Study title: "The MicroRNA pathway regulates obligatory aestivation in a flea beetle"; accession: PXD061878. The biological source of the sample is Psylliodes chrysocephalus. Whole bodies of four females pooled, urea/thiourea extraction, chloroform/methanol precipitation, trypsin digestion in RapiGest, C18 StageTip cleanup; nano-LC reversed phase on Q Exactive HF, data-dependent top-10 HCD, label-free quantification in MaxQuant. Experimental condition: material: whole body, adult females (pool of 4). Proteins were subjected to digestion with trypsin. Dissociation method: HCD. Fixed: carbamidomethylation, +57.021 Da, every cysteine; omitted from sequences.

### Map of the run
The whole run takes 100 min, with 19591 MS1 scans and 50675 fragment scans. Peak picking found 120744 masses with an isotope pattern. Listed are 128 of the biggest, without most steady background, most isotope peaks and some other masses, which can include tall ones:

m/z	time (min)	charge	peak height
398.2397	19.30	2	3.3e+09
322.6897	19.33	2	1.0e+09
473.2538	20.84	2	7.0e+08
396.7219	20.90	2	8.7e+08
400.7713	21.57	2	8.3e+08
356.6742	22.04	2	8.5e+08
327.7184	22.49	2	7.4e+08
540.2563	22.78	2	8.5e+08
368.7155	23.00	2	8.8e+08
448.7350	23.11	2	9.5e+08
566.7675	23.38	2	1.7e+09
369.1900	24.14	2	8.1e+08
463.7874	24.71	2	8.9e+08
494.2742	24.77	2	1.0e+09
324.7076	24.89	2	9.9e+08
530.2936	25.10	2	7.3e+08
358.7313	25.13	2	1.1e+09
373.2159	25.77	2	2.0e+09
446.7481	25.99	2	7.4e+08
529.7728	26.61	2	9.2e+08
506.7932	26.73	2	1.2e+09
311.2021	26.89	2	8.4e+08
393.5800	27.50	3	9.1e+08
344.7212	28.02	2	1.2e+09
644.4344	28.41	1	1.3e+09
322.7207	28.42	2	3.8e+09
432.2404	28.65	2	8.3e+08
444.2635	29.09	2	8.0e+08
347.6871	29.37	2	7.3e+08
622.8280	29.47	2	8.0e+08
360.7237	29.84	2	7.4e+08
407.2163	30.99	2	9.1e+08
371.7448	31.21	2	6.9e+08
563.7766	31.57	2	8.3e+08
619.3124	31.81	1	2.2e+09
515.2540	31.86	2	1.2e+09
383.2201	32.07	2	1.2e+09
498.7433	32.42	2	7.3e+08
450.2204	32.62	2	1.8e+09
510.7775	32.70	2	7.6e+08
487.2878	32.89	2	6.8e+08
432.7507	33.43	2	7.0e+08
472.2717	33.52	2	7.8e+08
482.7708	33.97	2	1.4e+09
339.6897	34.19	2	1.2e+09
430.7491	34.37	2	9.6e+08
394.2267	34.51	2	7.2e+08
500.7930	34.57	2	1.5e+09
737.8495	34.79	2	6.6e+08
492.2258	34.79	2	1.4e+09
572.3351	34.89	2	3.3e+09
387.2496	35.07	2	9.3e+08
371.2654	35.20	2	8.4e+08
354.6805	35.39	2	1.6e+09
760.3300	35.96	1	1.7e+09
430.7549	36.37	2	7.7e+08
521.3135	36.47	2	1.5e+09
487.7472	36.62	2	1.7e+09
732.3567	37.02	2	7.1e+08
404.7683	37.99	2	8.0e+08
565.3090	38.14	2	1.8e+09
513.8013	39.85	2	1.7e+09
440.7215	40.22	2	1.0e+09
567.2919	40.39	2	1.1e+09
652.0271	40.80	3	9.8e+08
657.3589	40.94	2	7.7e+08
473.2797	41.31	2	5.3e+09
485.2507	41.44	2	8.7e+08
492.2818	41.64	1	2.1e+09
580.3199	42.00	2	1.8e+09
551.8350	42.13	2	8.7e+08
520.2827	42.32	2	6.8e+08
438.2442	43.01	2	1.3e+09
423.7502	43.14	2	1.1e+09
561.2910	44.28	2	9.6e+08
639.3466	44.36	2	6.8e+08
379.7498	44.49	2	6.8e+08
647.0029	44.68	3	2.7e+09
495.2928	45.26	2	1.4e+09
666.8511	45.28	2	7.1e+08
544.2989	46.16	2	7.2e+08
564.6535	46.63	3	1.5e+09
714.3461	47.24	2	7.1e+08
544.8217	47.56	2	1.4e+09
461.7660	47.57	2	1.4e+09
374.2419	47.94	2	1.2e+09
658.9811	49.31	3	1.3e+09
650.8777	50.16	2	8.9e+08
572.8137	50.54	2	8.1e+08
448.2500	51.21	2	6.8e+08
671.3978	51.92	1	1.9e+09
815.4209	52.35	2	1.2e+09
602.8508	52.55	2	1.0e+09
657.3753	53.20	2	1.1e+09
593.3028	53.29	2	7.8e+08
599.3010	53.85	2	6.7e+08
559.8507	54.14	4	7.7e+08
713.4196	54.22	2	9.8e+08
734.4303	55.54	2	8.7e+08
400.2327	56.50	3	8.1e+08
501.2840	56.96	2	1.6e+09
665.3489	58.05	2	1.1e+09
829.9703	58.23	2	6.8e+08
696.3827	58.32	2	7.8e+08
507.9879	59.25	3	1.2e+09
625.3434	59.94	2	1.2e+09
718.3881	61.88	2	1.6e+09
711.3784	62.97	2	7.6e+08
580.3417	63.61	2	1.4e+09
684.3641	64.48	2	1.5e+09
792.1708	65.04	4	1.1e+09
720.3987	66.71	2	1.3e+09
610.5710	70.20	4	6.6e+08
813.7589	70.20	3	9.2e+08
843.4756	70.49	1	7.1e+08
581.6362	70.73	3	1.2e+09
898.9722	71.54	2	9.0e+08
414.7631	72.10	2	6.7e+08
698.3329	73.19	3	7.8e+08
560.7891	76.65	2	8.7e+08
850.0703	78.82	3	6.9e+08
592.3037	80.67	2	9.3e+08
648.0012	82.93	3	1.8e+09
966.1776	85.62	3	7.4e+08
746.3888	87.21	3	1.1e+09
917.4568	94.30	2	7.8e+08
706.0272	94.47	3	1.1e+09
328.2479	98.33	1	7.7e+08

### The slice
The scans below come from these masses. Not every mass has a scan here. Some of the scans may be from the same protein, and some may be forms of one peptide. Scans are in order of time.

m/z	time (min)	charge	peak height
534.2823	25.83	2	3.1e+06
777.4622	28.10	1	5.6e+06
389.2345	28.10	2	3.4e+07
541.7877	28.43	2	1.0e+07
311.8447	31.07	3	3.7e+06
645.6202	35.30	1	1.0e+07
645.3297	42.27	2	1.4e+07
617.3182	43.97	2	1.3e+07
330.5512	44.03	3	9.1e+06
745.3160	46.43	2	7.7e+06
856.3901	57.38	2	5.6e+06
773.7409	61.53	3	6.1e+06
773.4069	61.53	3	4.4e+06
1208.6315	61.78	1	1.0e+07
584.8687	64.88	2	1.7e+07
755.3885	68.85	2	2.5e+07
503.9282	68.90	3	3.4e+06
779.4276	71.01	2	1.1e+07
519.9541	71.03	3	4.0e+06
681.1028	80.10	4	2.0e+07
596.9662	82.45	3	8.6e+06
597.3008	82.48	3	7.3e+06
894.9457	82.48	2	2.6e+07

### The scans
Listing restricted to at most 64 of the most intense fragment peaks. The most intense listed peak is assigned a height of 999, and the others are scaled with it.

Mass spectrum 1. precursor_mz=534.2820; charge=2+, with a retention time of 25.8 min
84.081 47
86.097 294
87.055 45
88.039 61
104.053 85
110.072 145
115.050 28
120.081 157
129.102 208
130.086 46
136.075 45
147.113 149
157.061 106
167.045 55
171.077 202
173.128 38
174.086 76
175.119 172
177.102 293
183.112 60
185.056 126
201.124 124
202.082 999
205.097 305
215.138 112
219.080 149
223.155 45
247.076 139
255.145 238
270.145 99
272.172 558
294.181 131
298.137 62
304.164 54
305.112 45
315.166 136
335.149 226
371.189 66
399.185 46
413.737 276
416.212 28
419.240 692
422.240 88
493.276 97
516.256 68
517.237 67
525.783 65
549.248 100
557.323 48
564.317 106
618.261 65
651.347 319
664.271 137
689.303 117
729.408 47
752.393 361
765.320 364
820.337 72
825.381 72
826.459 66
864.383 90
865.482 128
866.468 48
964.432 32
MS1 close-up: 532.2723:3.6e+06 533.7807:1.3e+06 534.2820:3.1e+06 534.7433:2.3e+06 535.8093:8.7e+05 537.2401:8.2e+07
Peptide candidates:
- SNLTSAAGAFK as its M+1 isotope (near certain, 99%)
Protein: Aminopeptidase N (PSYICH_LOCUS12942, A0A9P0GJL7)
What each peak is: 202.082 is b2+, 752.393 is y8+, 651.347 is y7+, 86.097 is immonium L/I, 129.102 is y1-H2O+, 120.081 is immonium F, 147.113 is y1+, 315.166 is b3+, 294.181 is y2+, 865.482 is y9+, 185.056 is b2-NH3+, 564.317 is y6+, 493.276 is y5+, 422.240 is y4+, 174.086 is a2+, 298.137 is b3-NH3+, 84.081 is immonium K-NH3, 130.086 is y1-NH3+, 399.185 is b4-NH3+, 87.055 is immonium N, 416.212 is b4+

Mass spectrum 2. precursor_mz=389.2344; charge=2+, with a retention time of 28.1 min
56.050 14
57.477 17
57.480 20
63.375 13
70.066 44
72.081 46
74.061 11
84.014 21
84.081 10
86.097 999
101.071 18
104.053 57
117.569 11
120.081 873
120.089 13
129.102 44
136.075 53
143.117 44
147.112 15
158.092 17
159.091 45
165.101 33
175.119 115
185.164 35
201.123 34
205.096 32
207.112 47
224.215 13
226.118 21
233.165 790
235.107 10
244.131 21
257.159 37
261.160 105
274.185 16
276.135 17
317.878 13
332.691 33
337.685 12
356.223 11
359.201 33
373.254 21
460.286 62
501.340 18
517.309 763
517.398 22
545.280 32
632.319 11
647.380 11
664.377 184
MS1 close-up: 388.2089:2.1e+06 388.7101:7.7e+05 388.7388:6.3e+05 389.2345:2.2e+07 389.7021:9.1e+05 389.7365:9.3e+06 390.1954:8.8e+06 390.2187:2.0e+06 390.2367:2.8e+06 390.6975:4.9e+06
Peptide candidates:
- LFGSVVR (near certain, 99%)
Protein: Aminopeptidase N (PSYICH_LOCUS12942, A0A9P0GJL7)
What each peak is: 86.097 is immonium L/I, 120.081 is immonium F, 233.165 is a2+, 517.309 is y5+, 664.377 is y6+, 175.119 is y1+, 261.160 is b2+, 460.286 is y4+, 72.081 is immonium V, 257.159 is y2-NH3+, 332.691 is y6++, 205.096 is internal-FG, 226.118 is internal-GSV-H2O, 373.254 is y3+, 244.131 is internal-GSV, 158.092 is y1-NH3+, 274.185 is y2+, 356.223 is y3-NH3+

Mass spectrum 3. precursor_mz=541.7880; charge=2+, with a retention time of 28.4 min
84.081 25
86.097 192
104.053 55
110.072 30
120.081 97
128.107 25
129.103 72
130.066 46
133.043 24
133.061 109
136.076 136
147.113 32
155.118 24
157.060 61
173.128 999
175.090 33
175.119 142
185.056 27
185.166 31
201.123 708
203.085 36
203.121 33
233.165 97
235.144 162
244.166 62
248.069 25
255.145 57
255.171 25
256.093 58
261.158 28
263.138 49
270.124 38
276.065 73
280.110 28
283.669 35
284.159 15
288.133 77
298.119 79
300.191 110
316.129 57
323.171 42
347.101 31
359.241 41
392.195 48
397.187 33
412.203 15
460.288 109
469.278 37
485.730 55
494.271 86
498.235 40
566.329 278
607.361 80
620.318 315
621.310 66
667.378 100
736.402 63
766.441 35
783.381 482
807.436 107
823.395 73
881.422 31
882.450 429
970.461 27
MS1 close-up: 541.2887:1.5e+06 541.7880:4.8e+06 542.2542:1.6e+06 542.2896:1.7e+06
Peptide candidates:
- SIVYCTAIR (near certain, 99%)
Protein: Aminopeptidase N (PSYICH_LOCUS12942, A0A9P0GJL7)
What each peak is: 173.128 is a2+, 201.123 is b2+, 783.381 is y6+, 882.450 is y7+, 620.318 is y5+, 86.097 is immonium L/I, 235.144 is internal-VY-CO, 175.119 is y1+, 136.076 is immonium Y, 300.191 is b3+, 460.288 is y4+, 263.138 is internal-VY, 392.195 is y6++, 359.241 is y3+, 133.043 is immonium C(cam)

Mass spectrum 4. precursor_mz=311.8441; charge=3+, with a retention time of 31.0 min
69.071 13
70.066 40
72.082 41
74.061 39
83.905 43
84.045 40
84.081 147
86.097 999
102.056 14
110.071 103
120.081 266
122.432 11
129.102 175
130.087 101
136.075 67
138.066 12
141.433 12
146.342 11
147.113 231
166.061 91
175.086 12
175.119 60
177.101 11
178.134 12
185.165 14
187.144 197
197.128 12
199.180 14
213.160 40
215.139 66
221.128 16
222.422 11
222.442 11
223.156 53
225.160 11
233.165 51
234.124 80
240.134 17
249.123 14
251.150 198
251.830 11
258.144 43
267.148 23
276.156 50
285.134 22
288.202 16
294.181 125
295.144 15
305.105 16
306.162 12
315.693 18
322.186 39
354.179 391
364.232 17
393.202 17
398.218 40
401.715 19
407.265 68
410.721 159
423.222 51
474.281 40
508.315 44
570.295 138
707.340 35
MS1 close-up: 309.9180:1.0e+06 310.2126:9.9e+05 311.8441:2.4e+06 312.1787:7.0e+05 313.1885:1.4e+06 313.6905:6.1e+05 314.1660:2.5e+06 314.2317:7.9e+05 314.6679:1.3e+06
Peptide candidates:
- LLHFFEK (near certain, 99%)
Protein: Aminopeptidase N (PSYICH_LOCUS12942, A0A9P0GJL7)
What each peak is: 86.097 is immonium L/I, 354.179 is y5++, 120.081 is immonium F, 147.113 is y1+, 251.150 is internal-LH, 129.102 is y1-H2O+, 410.721 is y6++, 84.081 is immonium K-NH3, 570.295 is y4+, 110.071 is immonium H, 130.087 is y1-NH3+, 223.156 is internal-LH-CO, 423.222 is y3+, 276.156 is y2+, 258.144 is y2-H2O+, 84.045 is immonium E-H2O, 398.218 is internal-LHF, 74.061 is y1++, 707.340 is y5+, 267.148 is internal-FF-CO, 285.134 is internal-HF, 401.715 is y6-H2O++, 364.232 is b3+, 295.144 is internal-FF, 199.180 is a2+, 102.056 is immonium E

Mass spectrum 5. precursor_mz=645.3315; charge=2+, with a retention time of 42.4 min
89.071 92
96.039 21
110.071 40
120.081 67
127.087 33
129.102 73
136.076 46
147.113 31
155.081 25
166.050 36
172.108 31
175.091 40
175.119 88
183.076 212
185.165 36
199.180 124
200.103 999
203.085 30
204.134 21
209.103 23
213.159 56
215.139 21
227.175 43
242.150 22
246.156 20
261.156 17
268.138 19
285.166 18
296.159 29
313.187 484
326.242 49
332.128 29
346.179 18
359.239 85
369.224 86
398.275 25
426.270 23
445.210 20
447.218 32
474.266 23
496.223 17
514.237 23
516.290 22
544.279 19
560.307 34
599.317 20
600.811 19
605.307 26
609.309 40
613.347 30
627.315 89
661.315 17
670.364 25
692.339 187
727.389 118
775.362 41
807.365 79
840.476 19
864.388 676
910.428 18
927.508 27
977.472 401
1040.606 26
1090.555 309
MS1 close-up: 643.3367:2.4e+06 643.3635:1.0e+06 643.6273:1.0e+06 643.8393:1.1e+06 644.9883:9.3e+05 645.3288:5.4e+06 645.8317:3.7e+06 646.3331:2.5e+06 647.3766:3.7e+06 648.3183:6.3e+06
Peptide candidates:
- AQLIGDSMDLAR (near certain, 99%)
Protein: Aminopeptidase N (PSYICH_LOCUS12942, A0A9P0GJL7)
What each peak is: 200.103 is b2+, 864.388 is y8+, 313.187 is b3+, 977.472 is y9+, 1090.555 is y10+, 183.076 is b2-NH3+, 692.339 is y6+, 199.180 is internal-LI-CO, 175.119 is y1+, 359.239 is y3+, 807.365 is y7+, 227.175 is internal-LI, 172.108 is a2+, 296.159 is b3-NH3+, 605.307 is y5+, 398.275 is a4+, 474.266 is y4+, 426.270 is b4+, 242.150 is internal-QL, 246.156 is y2+, 600.811 is y11-H2O++
Likely also present: AMEIVLTGNQVNAQDAEK (3+, m/z 644.32): 147.113 is y1+, 203.085 is b2+, 332.128 is b3+, 445.210 is b4+, 544.279 is b5+, 661.315 is y6+, 775.362 is y7+

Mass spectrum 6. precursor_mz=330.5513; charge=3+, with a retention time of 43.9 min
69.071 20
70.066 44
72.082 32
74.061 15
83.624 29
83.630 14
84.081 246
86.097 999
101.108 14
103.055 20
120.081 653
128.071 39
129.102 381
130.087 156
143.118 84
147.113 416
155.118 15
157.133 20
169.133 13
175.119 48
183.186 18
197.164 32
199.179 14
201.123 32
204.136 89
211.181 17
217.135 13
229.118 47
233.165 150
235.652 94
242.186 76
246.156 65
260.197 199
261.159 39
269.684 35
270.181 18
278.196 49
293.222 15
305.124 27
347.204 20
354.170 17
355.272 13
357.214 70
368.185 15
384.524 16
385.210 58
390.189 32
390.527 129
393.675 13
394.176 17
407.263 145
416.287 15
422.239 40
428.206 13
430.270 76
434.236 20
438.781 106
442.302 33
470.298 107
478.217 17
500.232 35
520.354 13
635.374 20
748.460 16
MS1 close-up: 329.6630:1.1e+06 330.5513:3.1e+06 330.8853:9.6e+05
Peptide candidates:
- IKLDIFIK (near certain, 99%)
Protein: MIP18 family-like domain-containing protein (PSYICH_LOCUS11761, A0A9P0D0W6)
What each peak is: 86.097 is immonium L/I, 120.081 is immonium F, 147.113 is y1+, 129.102 is y1-H2O+, 84.081 is immonium K-NH3, 260.197 is y2+, 130.087 is y1-NH3+, 233.165 is internal-IF-CO, 407.263 is y3+, 470.298 is b4+, 438.781 is y7++, 235.652 is b4++, 204.136 is y3++, 242.186 is b2+, 430.270 is y7-NH3++, 357.214 is b6-NH3++, 229.118 is internal-LD, 261.159 is internal-IF, 442.302 is a4+, 201.123 is internal-LD-CO, 635.374 is y5+, 748.460 is y6+, 74.061 is y1++, 101.108 is immonium K, 355.272 is b3+, 169.133 is b3-H2O++, 520.354 is y4+

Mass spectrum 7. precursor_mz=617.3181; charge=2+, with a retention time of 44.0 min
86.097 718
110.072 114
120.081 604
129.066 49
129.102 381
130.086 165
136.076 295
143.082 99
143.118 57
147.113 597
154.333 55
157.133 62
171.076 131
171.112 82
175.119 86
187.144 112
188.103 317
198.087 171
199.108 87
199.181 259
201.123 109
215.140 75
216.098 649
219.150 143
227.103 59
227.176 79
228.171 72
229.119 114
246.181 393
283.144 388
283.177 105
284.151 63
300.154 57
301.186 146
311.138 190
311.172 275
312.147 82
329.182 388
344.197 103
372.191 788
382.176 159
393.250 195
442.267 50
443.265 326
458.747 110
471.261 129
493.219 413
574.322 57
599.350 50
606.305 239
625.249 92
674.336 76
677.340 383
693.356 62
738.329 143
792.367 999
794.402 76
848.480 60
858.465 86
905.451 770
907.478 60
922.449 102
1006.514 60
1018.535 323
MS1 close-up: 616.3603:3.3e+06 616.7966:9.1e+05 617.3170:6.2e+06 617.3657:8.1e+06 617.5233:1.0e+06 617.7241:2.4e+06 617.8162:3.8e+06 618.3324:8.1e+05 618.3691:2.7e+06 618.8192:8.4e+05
Peptide candidates:
- NTLIDALGCTR (near certain, 99%)
Protein: Aminopeptidase N (PSYICH_LOCUS12942, A0A9P0GJL7)
What each peak is: 792.367 is y7+, 905.451 is y8+, 86.097 is immonium L/I, 216.098 is b2+, 493.219 is y4+, 329.182 is b3+, 677.340 is y6+, 1018.535 is y9+, 188.103 is a2+, 311.172 is b3-H2O+, 199.181 is internal-LI-CO, 606.305 is y5+, 198.087 is b2-H2O+, 301.186 is a3+, 229.119 is internal-ID, 187.144 is internal-TL-CO, 201.123 is internal-ID-CO, 175.119 is y1+, 171.112 is internal-LG, 227.176 is internal-LI, 215.140 is internal-TL, 300.154 is internal-IDA, 143.118 is internal-LG-CO, 442.267 is b4+
Likely also present: YFAIITDM[+15.9949]DK (2+, m/z 616.80): 147.113 is y1+, 311.138 is b2+, 382.176 is b3+, 625.249 is y5+, 738.329 is y6+, 922.449 is y8+

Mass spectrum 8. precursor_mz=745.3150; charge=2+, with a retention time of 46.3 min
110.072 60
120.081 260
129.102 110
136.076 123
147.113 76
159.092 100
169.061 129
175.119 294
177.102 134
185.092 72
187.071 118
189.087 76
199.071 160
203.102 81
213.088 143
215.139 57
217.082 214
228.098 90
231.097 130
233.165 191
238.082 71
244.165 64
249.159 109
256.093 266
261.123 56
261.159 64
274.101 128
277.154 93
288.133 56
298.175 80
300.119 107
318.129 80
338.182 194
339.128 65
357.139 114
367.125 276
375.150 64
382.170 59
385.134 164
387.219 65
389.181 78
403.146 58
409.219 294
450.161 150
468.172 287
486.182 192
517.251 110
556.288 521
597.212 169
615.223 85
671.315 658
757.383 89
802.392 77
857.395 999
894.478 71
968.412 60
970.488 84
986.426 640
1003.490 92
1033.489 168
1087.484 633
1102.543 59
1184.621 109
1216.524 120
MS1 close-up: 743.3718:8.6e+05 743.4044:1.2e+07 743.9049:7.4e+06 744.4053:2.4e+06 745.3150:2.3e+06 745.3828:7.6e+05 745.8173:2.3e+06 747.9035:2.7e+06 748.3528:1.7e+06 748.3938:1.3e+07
Peptide candidates:
- EGSETEWDFAYR (near certain, 99%)
Protein: Aminopeptidase N (PSYICH_LOCUS12942, A0A9P0GJL7)
What each peak is: 857.395 is y6+, 671.315 is y5+, 1087.484 is y8+, 556.288 is y4+, 175.119 is y1+, 409.219 is y3+, 256.093 is b3-H2O+, 120.081 is immonium F, 217.082 is internal-SE, 338.182 is y2+, 486.182 is b5-H2O+, 385.134 is b4-H2O+, 199.071 is internal-SE-H2O, 213.088 is internal-ET-H2O, 231.097 is internal-ET, 169.061 is b2-H2O+, 274.101 is b3+, 136.076 is immonium Y, 1216.524 is y9+, 187.071 is b2+, 300.119 is internal-SET-H2O, 159.092 is immonium W, 615.223 is b6-H2O+, 203.102 is internal-ET-CO, 318.129 is internal-SET, 189.087 is internal-SE-CO, 375.150 is a4+, 403.146 is b4+

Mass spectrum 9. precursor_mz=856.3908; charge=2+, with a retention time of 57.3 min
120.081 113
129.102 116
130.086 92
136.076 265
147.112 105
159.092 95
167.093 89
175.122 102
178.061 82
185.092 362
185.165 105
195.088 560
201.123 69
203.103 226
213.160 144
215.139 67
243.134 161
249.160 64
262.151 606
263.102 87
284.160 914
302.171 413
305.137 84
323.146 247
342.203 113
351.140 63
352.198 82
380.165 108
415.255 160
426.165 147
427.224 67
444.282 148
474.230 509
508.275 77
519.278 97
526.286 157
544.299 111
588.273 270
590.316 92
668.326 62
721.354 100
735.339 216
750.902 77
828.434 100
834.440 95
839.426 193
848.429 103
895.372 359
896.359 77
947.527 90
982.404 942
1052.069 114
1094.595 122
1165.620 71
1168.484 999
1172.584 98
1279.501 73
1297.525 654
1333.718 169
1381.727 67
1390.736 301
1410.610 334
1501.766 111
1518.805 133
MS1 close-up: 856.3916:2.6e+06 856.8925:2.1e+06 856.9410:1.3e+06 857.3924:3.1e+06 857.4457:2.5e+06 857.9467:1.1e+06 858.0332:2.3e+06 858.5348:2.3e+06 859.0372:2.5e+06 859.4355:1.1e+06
Peptide candidates:
- TTVLEWSCFNPDSR (near certain, 99%)
Protein: Aminopeptidase N (PSYICH_LOCUS12942, A0A9P0GJL7)
What each peak is: 1168.484 is y9+, 982.404 is y8+, 284.160 is b3-H2O+, 1297.525 is y10+, 262.151 is y2+, 474.230 is y4+, 302.171 is b3+, 185.092 is b2-H2O+, 895.372 is y7+, 1410.610 is y11+, 588.273 is y5+, 203.103 is b2+, 735.339 is y6+, 243.134 is internal-LE, 415.255 is b4+, 526.286 is b5-H2O+, 213.160 is internal-VL, 120.081 is immonium F, 342.203 is internal-VLE, 544.299 is b5+, 185.165 is internal-VL-CO, 175.122 is y1+, 159.092 is immonium W, 201.123 is internal-TV, 215.139 is internal-LE-CO
Likely also present: GHQGPAAFLIMASGLDK (2+, m/z 856.94): 147.112 is y1+, 195.088 is b2+, 323.146 is b3+, 380.165 is b4+, 519.278 is y5+, 590.316 is y6+, 721.354 is y7+, 834.440 is y8+, 947.527 is y9+, 1094.595 is y10+, 1333.718 is y13+, 1390.736 is y14+, 1518.805 is y15+

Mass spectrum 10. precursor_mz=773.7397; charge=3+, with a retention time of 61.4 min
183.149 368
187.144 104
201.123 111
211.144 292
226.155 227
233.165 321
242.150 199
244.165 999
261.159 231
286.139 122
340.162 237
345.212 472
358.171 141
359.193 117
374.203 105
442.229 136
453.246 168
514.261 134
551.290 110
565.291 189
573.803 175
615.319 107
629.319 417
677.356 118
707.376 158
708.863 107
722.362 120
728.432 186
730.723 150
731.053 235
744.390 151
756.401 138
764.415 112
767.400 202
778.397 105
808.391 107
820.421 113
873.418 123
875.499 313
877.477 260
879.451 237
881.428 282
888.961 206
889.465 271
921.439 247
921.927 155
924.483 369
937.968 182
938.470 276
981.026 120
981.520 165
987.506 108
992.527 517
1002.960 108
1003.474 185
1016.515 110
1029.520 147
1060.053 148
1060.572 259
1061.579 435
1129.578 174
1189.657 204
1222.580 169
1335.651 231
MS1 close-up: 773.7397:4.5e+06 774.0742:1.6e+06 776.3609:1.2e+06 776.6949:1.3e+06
Peptide candidates:
- GAAGTIAHEIAHQWFGNLVTPK as its M+1 isotope (near certain, 99%)
Protein: Aminopeptidase N (PSYICH_LOCUS12942, A0A9P0GJL7)
What each peak is: 244.165 is y2+, 992.527 is b11+, 345.212 is y3+, 1061.579 is y9+, 629.319 is b13++, 924.483 is y16++, 875.499 is y8+, 881.428 is b17++, 938.470 is b18++ 13C, 889.465 is y15++ 13C, 340.162 is b5-H2O+, 731.053 is y20+++ 13C, 226.155 is y2-H2O+, 888.961 is y15++, 767.400 is p-H2O+++, 565.291 is b12++, 728.432 is y7+, 937.968 is b18++, 1129.578 is b12+, 453.246 is b6-H2O+, 981.520 is y17++ 13C, 730.723 is y20+++, 1060.053 is y19++, 1029.520 is b20-NH3++, 358.171 is b5+, 722.362 is b14++, 981.026 is y17++, 201.123 is internal-VT, 987.506 is b19++, 808.391 is b9+

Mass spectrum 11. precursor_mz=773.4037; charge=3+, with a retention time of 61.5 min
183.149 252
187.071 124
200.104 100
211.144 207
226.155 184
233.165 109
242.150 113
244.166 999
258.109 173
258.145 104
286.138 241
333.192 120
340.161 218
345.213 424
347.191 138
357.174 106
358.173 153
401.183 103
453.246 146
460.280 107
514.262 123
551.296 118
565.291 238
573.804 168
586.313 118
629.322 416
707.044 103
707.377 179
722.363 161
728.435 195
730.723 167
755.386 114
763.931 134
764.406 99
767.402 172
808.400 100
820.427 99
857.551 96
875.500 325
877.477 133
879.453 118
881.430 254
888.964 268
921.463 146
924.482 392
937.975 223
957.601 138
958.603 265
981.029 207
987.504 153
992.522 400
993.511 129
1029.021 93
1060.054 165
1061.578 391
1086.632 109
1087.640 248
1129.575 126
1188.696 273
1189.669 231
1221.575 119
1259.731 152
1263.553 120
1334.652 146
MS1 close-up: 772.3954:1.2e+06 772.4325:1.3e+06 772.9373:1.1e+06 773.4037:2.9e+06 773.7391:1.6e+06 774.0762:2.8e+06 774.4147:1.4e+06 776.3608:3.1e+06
Peptide candidates:
- GAAGTIAHEIAHQWFGNLVTPK (near certain, 99%)
Protein: Aminopeptidase N (PSYICH_LOCUS12942, A0A9P0GJL7)
What each peak is: 244.166 is y2+, 345.213 is y3+, 629.322 is b13++, 992.522 is b11+, 924.482 is y16++, 1061.578 is y9+, 875.500 is y8+, 888.964 is y15++, 881.430 is b17++, 565.291 is b12++, 937.975 is b18++, 340.161 is b5-H2O+, 981.029 is y17++, 728.435 is y7+, 226.155 is y2-H2O+, 707.377 is y19+++ 13C, 767.402 is p-H2O+++, 730.723 is y20+++, 1060.054 is y19++, 722.363 is b14++, 987.504 is b19++, 358.173 is b5+, 453.246 is b6-H2O+, 1129.575 is b12+, 586.313 is y10-H2O++, 707.044 is y19+++, 808.400 is b9+, 200.104 is b3+, 820.427 is y14++, 1029.021 is b20-H2O++
Likely also present: VGEATETALIVLAEK (2+, m/z 772.44): 286.138 is b3+, 347.191 is y3+, 460.280 is y4+, 957.601 is y9+

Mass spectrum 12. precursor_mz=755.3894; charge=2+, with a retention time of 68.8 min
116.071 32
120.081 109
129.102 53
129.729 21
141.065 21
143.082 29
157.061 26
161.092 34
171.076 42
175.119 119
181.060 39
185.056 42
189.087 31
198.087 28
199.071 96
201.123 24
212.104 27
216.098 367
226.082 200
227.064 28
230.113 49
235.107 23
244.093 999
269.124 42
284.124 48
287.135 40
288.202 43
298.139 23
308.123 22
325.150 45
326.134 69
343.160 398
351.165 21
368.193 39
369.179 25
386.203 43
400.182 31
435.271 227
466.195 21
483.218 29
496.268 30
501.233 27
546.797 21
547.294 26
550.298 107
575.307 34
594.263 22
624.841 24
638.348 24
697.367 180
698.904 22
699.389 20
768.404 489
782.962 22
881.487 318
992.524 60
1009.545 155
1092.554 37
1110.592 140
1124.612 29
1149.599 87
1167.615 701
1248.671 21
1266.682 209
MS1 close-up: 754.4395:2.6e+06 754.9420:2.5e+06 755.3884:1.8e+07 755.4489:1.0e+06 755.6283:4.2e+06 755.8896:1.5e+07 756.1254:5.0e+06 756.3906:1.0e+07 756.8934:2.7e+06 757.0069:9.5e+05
Peptide candidates:
- NEVGTQIAFDFLR (near certain, 99%)
Protein: Aminopeptidase N (PSYICH_LOCUS12942, A0A9P0GJL7)
What each peak is: 244.093 is b2+, 1167.615 is y10+, 768.404 is y6+, 343.160 is b3+, 216.098 is a2+, 881.487 is y7+, 435.271 is y3+, 1266.682 is y11+, 226.082 is b2-H2O+, 697.367 is y5+, 1009.545 is y8+, 1110.592 is y9+, 175.119 is y1+, 120.081 is immonium F, 550.298 is y4+, 1149.599 is y10-H2O+, 326.134 is b3-NH3+, 992.524 is y8-NH3+, 230.113 is internal-TQ, 325.150 is b3-H2O+, 288.202 is y2+, 386.203 is internal-VGTQ, 269.124 is internal-GTQ-H2O, 287.135 is internal-GTQ, 575.307 is y10-H2O++, 400.182 is b4+, 496.268 is y8-H2O++, 483.218 is b5-H2O+, 227.064 is b2-NH3+, 501.233 is b5+, 212.104 is internal-TQ-H2O, 547.294 is y9-H2O++ 13C, 624.841 is y11-H2O++, 1248.671 is y11-H2O+, 546.797 is y9-H2O++

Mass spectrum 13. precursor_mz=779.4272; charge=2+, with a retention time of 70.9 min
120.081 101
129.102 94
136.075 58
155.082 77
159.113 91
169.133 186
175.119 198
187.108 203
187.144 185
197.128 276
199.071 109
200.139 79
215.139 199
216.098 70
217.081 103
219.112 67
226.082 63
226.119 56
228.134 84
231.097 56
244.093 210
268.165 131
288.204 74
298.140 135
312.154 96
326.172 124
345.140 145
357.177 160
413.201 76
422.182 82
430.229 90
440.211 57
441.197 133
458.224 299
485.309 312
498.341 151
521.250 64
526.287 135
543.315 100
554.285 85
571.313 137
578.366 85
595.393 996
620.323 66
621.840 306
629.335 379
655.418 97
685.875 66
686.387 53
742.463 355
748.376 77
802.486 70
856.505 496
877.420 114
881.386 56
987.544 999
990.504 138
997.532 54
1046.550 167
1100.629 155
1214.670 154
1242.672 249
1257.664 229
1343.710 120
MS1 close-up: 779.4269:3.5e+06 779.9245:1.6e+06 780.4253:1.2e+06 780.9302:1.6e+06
Peptide candidates:
- LTENIMNFPPLIR (near certain, 99%)
Protein: Aminopeptidase N (PSYICH_LOCUS12942, A0A9P0GJL7)
What each peak is: 987.544 is y8+, 595.393 is y5+, 856.505 is y7+, 742.463 is y6+, 458.224 is b4+, 197.128 is b2-H2O+, 244.093 is internal-EN, 215.139 is b2+, 175.119 is y1+, 187.144 is a2+, 357.177 is internal-ENI, 1100.629 is y9+, 1214.670 is y10+, 498.341 is y4+, 345.140 is internal-TEN, 571.313 is b5+, 441.197 is b4-NH3+, 326.172 is b3-H2O+, 1343.710 is y11+, 120.081 is immonium F, 543.315 is a5+, 430.229 is a4+, 554.285 is b5-NH3+, 578.366 is y5-NH3+, 228.134 is internal-NI, 200.139 is internal-NI-CO, 288.204 is y2+, 216.098 is internal-EN-CO, 226.082 is internal-EN-H2O, 440.211 is b4-H2O+, 231.097 is internal-TE
Likely also present: DTVPVDEFGLPQLK (2+, m/z 779.42): 217.081 is b2+, 413.201 is b4+, 485.309 is y4+, 655.418 is y6+, 802.486 is y7+, 1046.550 is y9+, 1242.672 is y11+

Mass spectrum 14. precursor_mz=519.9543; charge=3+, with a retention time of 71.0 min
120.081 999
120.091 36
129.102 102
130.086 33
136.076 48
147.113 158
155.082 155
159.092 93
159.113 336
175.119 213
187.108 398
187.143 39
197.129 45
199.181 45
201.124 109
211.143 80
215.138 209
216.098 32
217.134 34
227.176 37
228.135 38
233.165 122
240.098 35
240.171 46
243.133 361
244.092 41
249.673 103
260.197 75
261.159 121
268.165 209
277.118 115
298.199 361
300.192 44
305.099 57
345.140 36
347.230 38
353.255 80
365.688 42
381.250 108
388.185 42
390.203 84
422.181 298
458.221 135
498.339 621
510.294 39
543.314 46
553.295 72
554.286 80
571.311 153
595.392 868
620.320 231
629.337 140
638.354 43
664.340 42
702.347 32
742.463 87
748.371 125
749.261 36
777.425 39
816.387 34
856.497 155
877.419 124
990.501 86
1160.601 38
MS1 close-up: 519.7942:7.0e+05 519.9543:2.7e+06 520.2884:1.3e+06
The same neutral mass as scan 13, at another charge and at about the same time. Shared peaks include that scan's b2+, b4+, b5+, y1+, y4+, y5+, y6+ and y7+.
Peptide candidates:
- LTENIMNFPPLIR (near certain, 99%)
Protein: Aminopeptidase N (PSYICH_LOCUS12942, A0A9P0GJL7)
What each peak is: 120.081 is immonium F, 595.392 is y5+, 498.339 is y4+, 298.199 is y5++, 175.119 is y1+, 215.138 is b2+, 856.497 is y7+, 571.311 is b5+, 458.221 is b4+, 249.673 is y4++, 742.463 is y6+, 554.286 is b5-NH3+, 211.143 is internal-PL, 553.295 is b5-H2O+, 543.314 is a5+, 199.181 is internal-LI-CO, 197.129 is b2-H2O+, 244.092 is internal-EN, 187.143 is a2+, 228.135 is internal-NI, 227.176 is internal-LI, 345.140 is internal-TEN, 816.387 is b7+, 702.347 is b6+, 216.098 is internal-EN-CO

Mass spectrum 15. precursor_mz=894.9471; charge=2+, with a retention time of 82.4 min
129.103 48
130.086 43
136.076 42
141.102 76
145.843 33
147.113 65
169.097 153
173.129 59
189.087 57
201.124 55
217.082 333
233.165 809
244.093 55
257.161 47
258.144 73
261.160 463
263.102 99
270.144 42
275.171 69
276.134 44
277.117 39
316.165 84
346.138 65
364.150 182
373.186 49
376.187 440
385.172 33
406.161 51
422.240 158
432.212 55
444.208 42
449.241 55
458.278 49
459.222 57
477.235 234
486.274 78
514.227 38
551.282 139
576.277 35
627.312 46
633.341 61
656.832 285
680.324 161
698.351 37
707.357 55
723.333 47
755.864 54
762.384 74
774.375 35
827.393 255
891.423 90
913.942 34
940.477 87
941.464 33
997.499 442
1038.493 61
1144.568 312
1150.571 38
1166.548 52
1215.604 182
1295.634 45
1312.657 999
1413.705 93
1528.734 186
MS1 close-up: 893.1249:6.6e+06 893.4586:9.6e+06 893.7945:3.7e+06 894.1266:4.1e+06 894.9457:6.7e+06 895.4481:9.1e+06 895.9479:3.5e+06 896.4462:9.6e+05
Peptide candidates:
- LFDTPAFGLFEEFQK (near certain, 99%)
Protein: Aminopeptidase N (PSYICH_LOCUS12942, A0A9P0GJL7)
What each peak is: 1312.657 is y11+, 233.165 is a2+, 261.160 is b2+, 997.499 is y8+, 376.187 is b3+, 217.082 is internal-DT, 1144.568 is y9+, 656.832 is y11++, 827.393 is y6+, 477.235 is b4+, 1528.734 is y13+, 364.150 is internal-FDT, 1215.604 is y10+, 680.324 is y5+, 422.240 is y3+, 169.097 is internal-PA, 551.282 is y4+, 263.102 is internal-FD, 1413.705 is y12+, 940.477 is y7+, 316.165 is internal-PAF, 486.274 is internal-PAFGL, 141.102 is internal-PA-CO, 258.144 is y2-NH3+, 275.171 is y2+, 147.113 is y1+, 346.138 is internal-FDT-H2O, 633.341 is internal-PAFGLF, 189.087 is internal-DT-CO, 459.222 is b4-H2O+, 449.241 is a4+, 707.357 is y12++, 755.864 is y13-H2O++, 406.161 is internal-FEE, 373.186 is internal-PAFG, 129.103 is y1-H2O+, 257.161 is y2-H2O+, 627.312 is b6-H2O+, 1295.634 is y11-NH3+, 276.134 is internal-FQ, 130.086 is y1-NH3+, 270.144 is internal-TPA, 277.117 is internal-FE, 698.351 is y12-H2O++, 774.375 is b7-H2O+, 385.172 is internal-DTPA

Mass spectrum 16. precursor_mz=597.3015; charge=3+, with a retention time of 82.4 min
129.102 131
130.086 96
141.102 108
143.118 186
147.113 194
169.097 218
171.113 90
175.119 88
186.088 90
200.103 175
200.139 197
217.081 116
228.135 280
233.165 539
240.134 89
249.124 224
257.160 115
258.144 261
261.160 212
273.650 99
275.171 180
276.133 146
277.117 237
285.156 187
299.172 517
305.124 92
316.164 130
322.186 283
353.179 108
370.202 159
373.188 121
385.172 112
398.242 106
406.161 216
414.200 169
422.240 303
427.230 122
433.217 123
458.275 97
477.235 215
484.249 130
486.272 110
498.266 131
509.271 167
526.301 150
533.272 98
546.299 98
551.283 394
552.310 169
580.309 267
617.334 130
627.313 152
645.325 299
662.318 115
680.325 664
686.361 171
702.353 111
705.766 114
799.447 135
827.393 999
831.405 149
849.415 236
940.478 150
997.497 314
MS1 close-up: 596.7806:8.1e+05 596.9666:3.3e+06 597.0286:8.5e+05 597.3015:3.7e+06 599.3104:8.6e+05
Peptide candidates:
- LFDTPAFGLFEEFQK as its M+1 isotope (near certain, 99%)
Protein: Aminopeptidase N (PSYICH_LOCUS12942, A0A9P0GJL7)
What each peak is: 827.393 is y6+, 680.325 is y5+, 233.165 is a2+, 551.283 is y4+, 997.497 is y8+, 422.240 is y3+, 645.325 is b6+, 258.144 is y2-NH3+, 277.117 is internal-FE, 849.415 is b8+, 249.124 is internal-FE-CO, 169.097 is internal-PA, 406.161 is internal-FEE, 477.235 is b4+, 261.160 is b2+, 147.113 is y1+, 143.118 is internal-GL-CO, 275.171 is y2+, 414.200 is y6++, 627.313 is b6-H2O+, 940.478 is y7+, 831.405 is b8-H2O+, 276.133 is internal-FQ, 129.102 is y1-H2O+, 316.164 is internal-PAF, 373.188 is internal-PAFG, 217.081 is internal-DT, 662.318 is y5-H2O+, 257.160 is y2-H2O+, 385.172 is internal-DTPA, 486.272 is internal-PAFGL, 141.102 is internal-PA-CO, 533.272 is y4-H2O+, 130.086 is y1-NH3+, 171.113 is internal-GL

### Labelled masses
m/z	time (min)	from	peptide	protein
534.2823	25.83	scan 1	SNLTSAAGAFK as its M+1 isotope	Aminopeptidase N (A0A9P0GJL7)
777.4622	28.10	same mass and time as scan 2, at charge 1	LFGSVVR	Aminopeptidase N (A0A9P0GJL7)
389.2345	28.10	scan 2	LFGSVVR	Aminopeptidase N (A0A9P0GJL7)
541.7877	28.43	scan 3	SIVYCTAIR	Aminopeptidase N (A0A9P0GJL7)
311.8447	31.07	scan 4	LLHFFEK	Aminopeptidase N (A0A9P0GJL7)
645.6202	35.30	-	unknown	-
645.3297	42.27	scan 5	AQLIGDSMDLAR	Aminopeptidase N (A0A9P0GJL7)
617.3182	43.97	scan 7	NTLIDALGCTR	Aminopeptidase N (A0A9P0GJL7)
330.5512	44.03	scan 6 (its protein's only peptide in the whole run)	IKLDIFIK	MIP18 family-like domain-containing protein (A0A9P0D0W6) (rests on one peptide)
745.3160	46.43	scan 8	EGSETEWDFAYR	Aminopeptidase N (A0A9P0GJL7)
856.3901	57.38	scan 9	TTVLEWSCFNPDSR	Aminopeptidase N (A0A9P0GJL7)
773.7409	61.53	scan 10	GAAGTIAHEIAHQWFGNLVTPK as its M+1 isotope	Aminopeptidase N (A0A9P0GJL7)
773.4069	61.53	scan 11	GAAGTIAHEIAHQWFGNLVTPK	Aminopeptidase N (A0A9P0GJL7)
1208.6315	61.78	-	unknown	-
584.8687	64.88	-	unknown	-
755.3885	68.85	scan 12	NEVGTQIAFDFLR	Aminopeptidase N (A0A9P0GJL7)
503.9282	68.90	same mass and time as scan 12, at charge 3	NEVGTQIAFDFLR	Aminopeptidase N (A0A9P0GJL7)
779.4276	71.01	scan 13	LTENIMNFPPLIR	Aminopeptidase N (A0A9P0GJL7)
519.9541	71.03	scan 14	LTENIMNFPPLIR	Aminopeptidase N (A0A9P0GJL7)
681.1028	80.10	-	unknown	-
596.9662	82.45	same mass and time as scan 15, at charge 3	LFDTPAFGLFEEFQK	Aminopeptidase N (A0A9P0GJL7)
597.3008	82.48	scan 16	LFDTPAFGLFEEFQK as its M+1 isotope	Aminopeptidase N (A0A9P0GJL7)
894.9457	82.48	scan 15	LFDTPAFGLFEEFQK	Aminopeptidase N (A0A9P0GJL7)

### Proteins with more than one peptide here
- Scans 1, 2, 3, 4, 5, 7, 8, 9, 10, 11, 12, 13, 14, 15 and 16: 12 peptides of Aminopeptidase N (PSYICH_LOCUS12942, A0A9P0GJL7). These scans cover residues 380-386, 437-458, 701-725, 767-781, 808-821, 846-866, 878-888, 913-932 and 978-988 of its 1042 residues.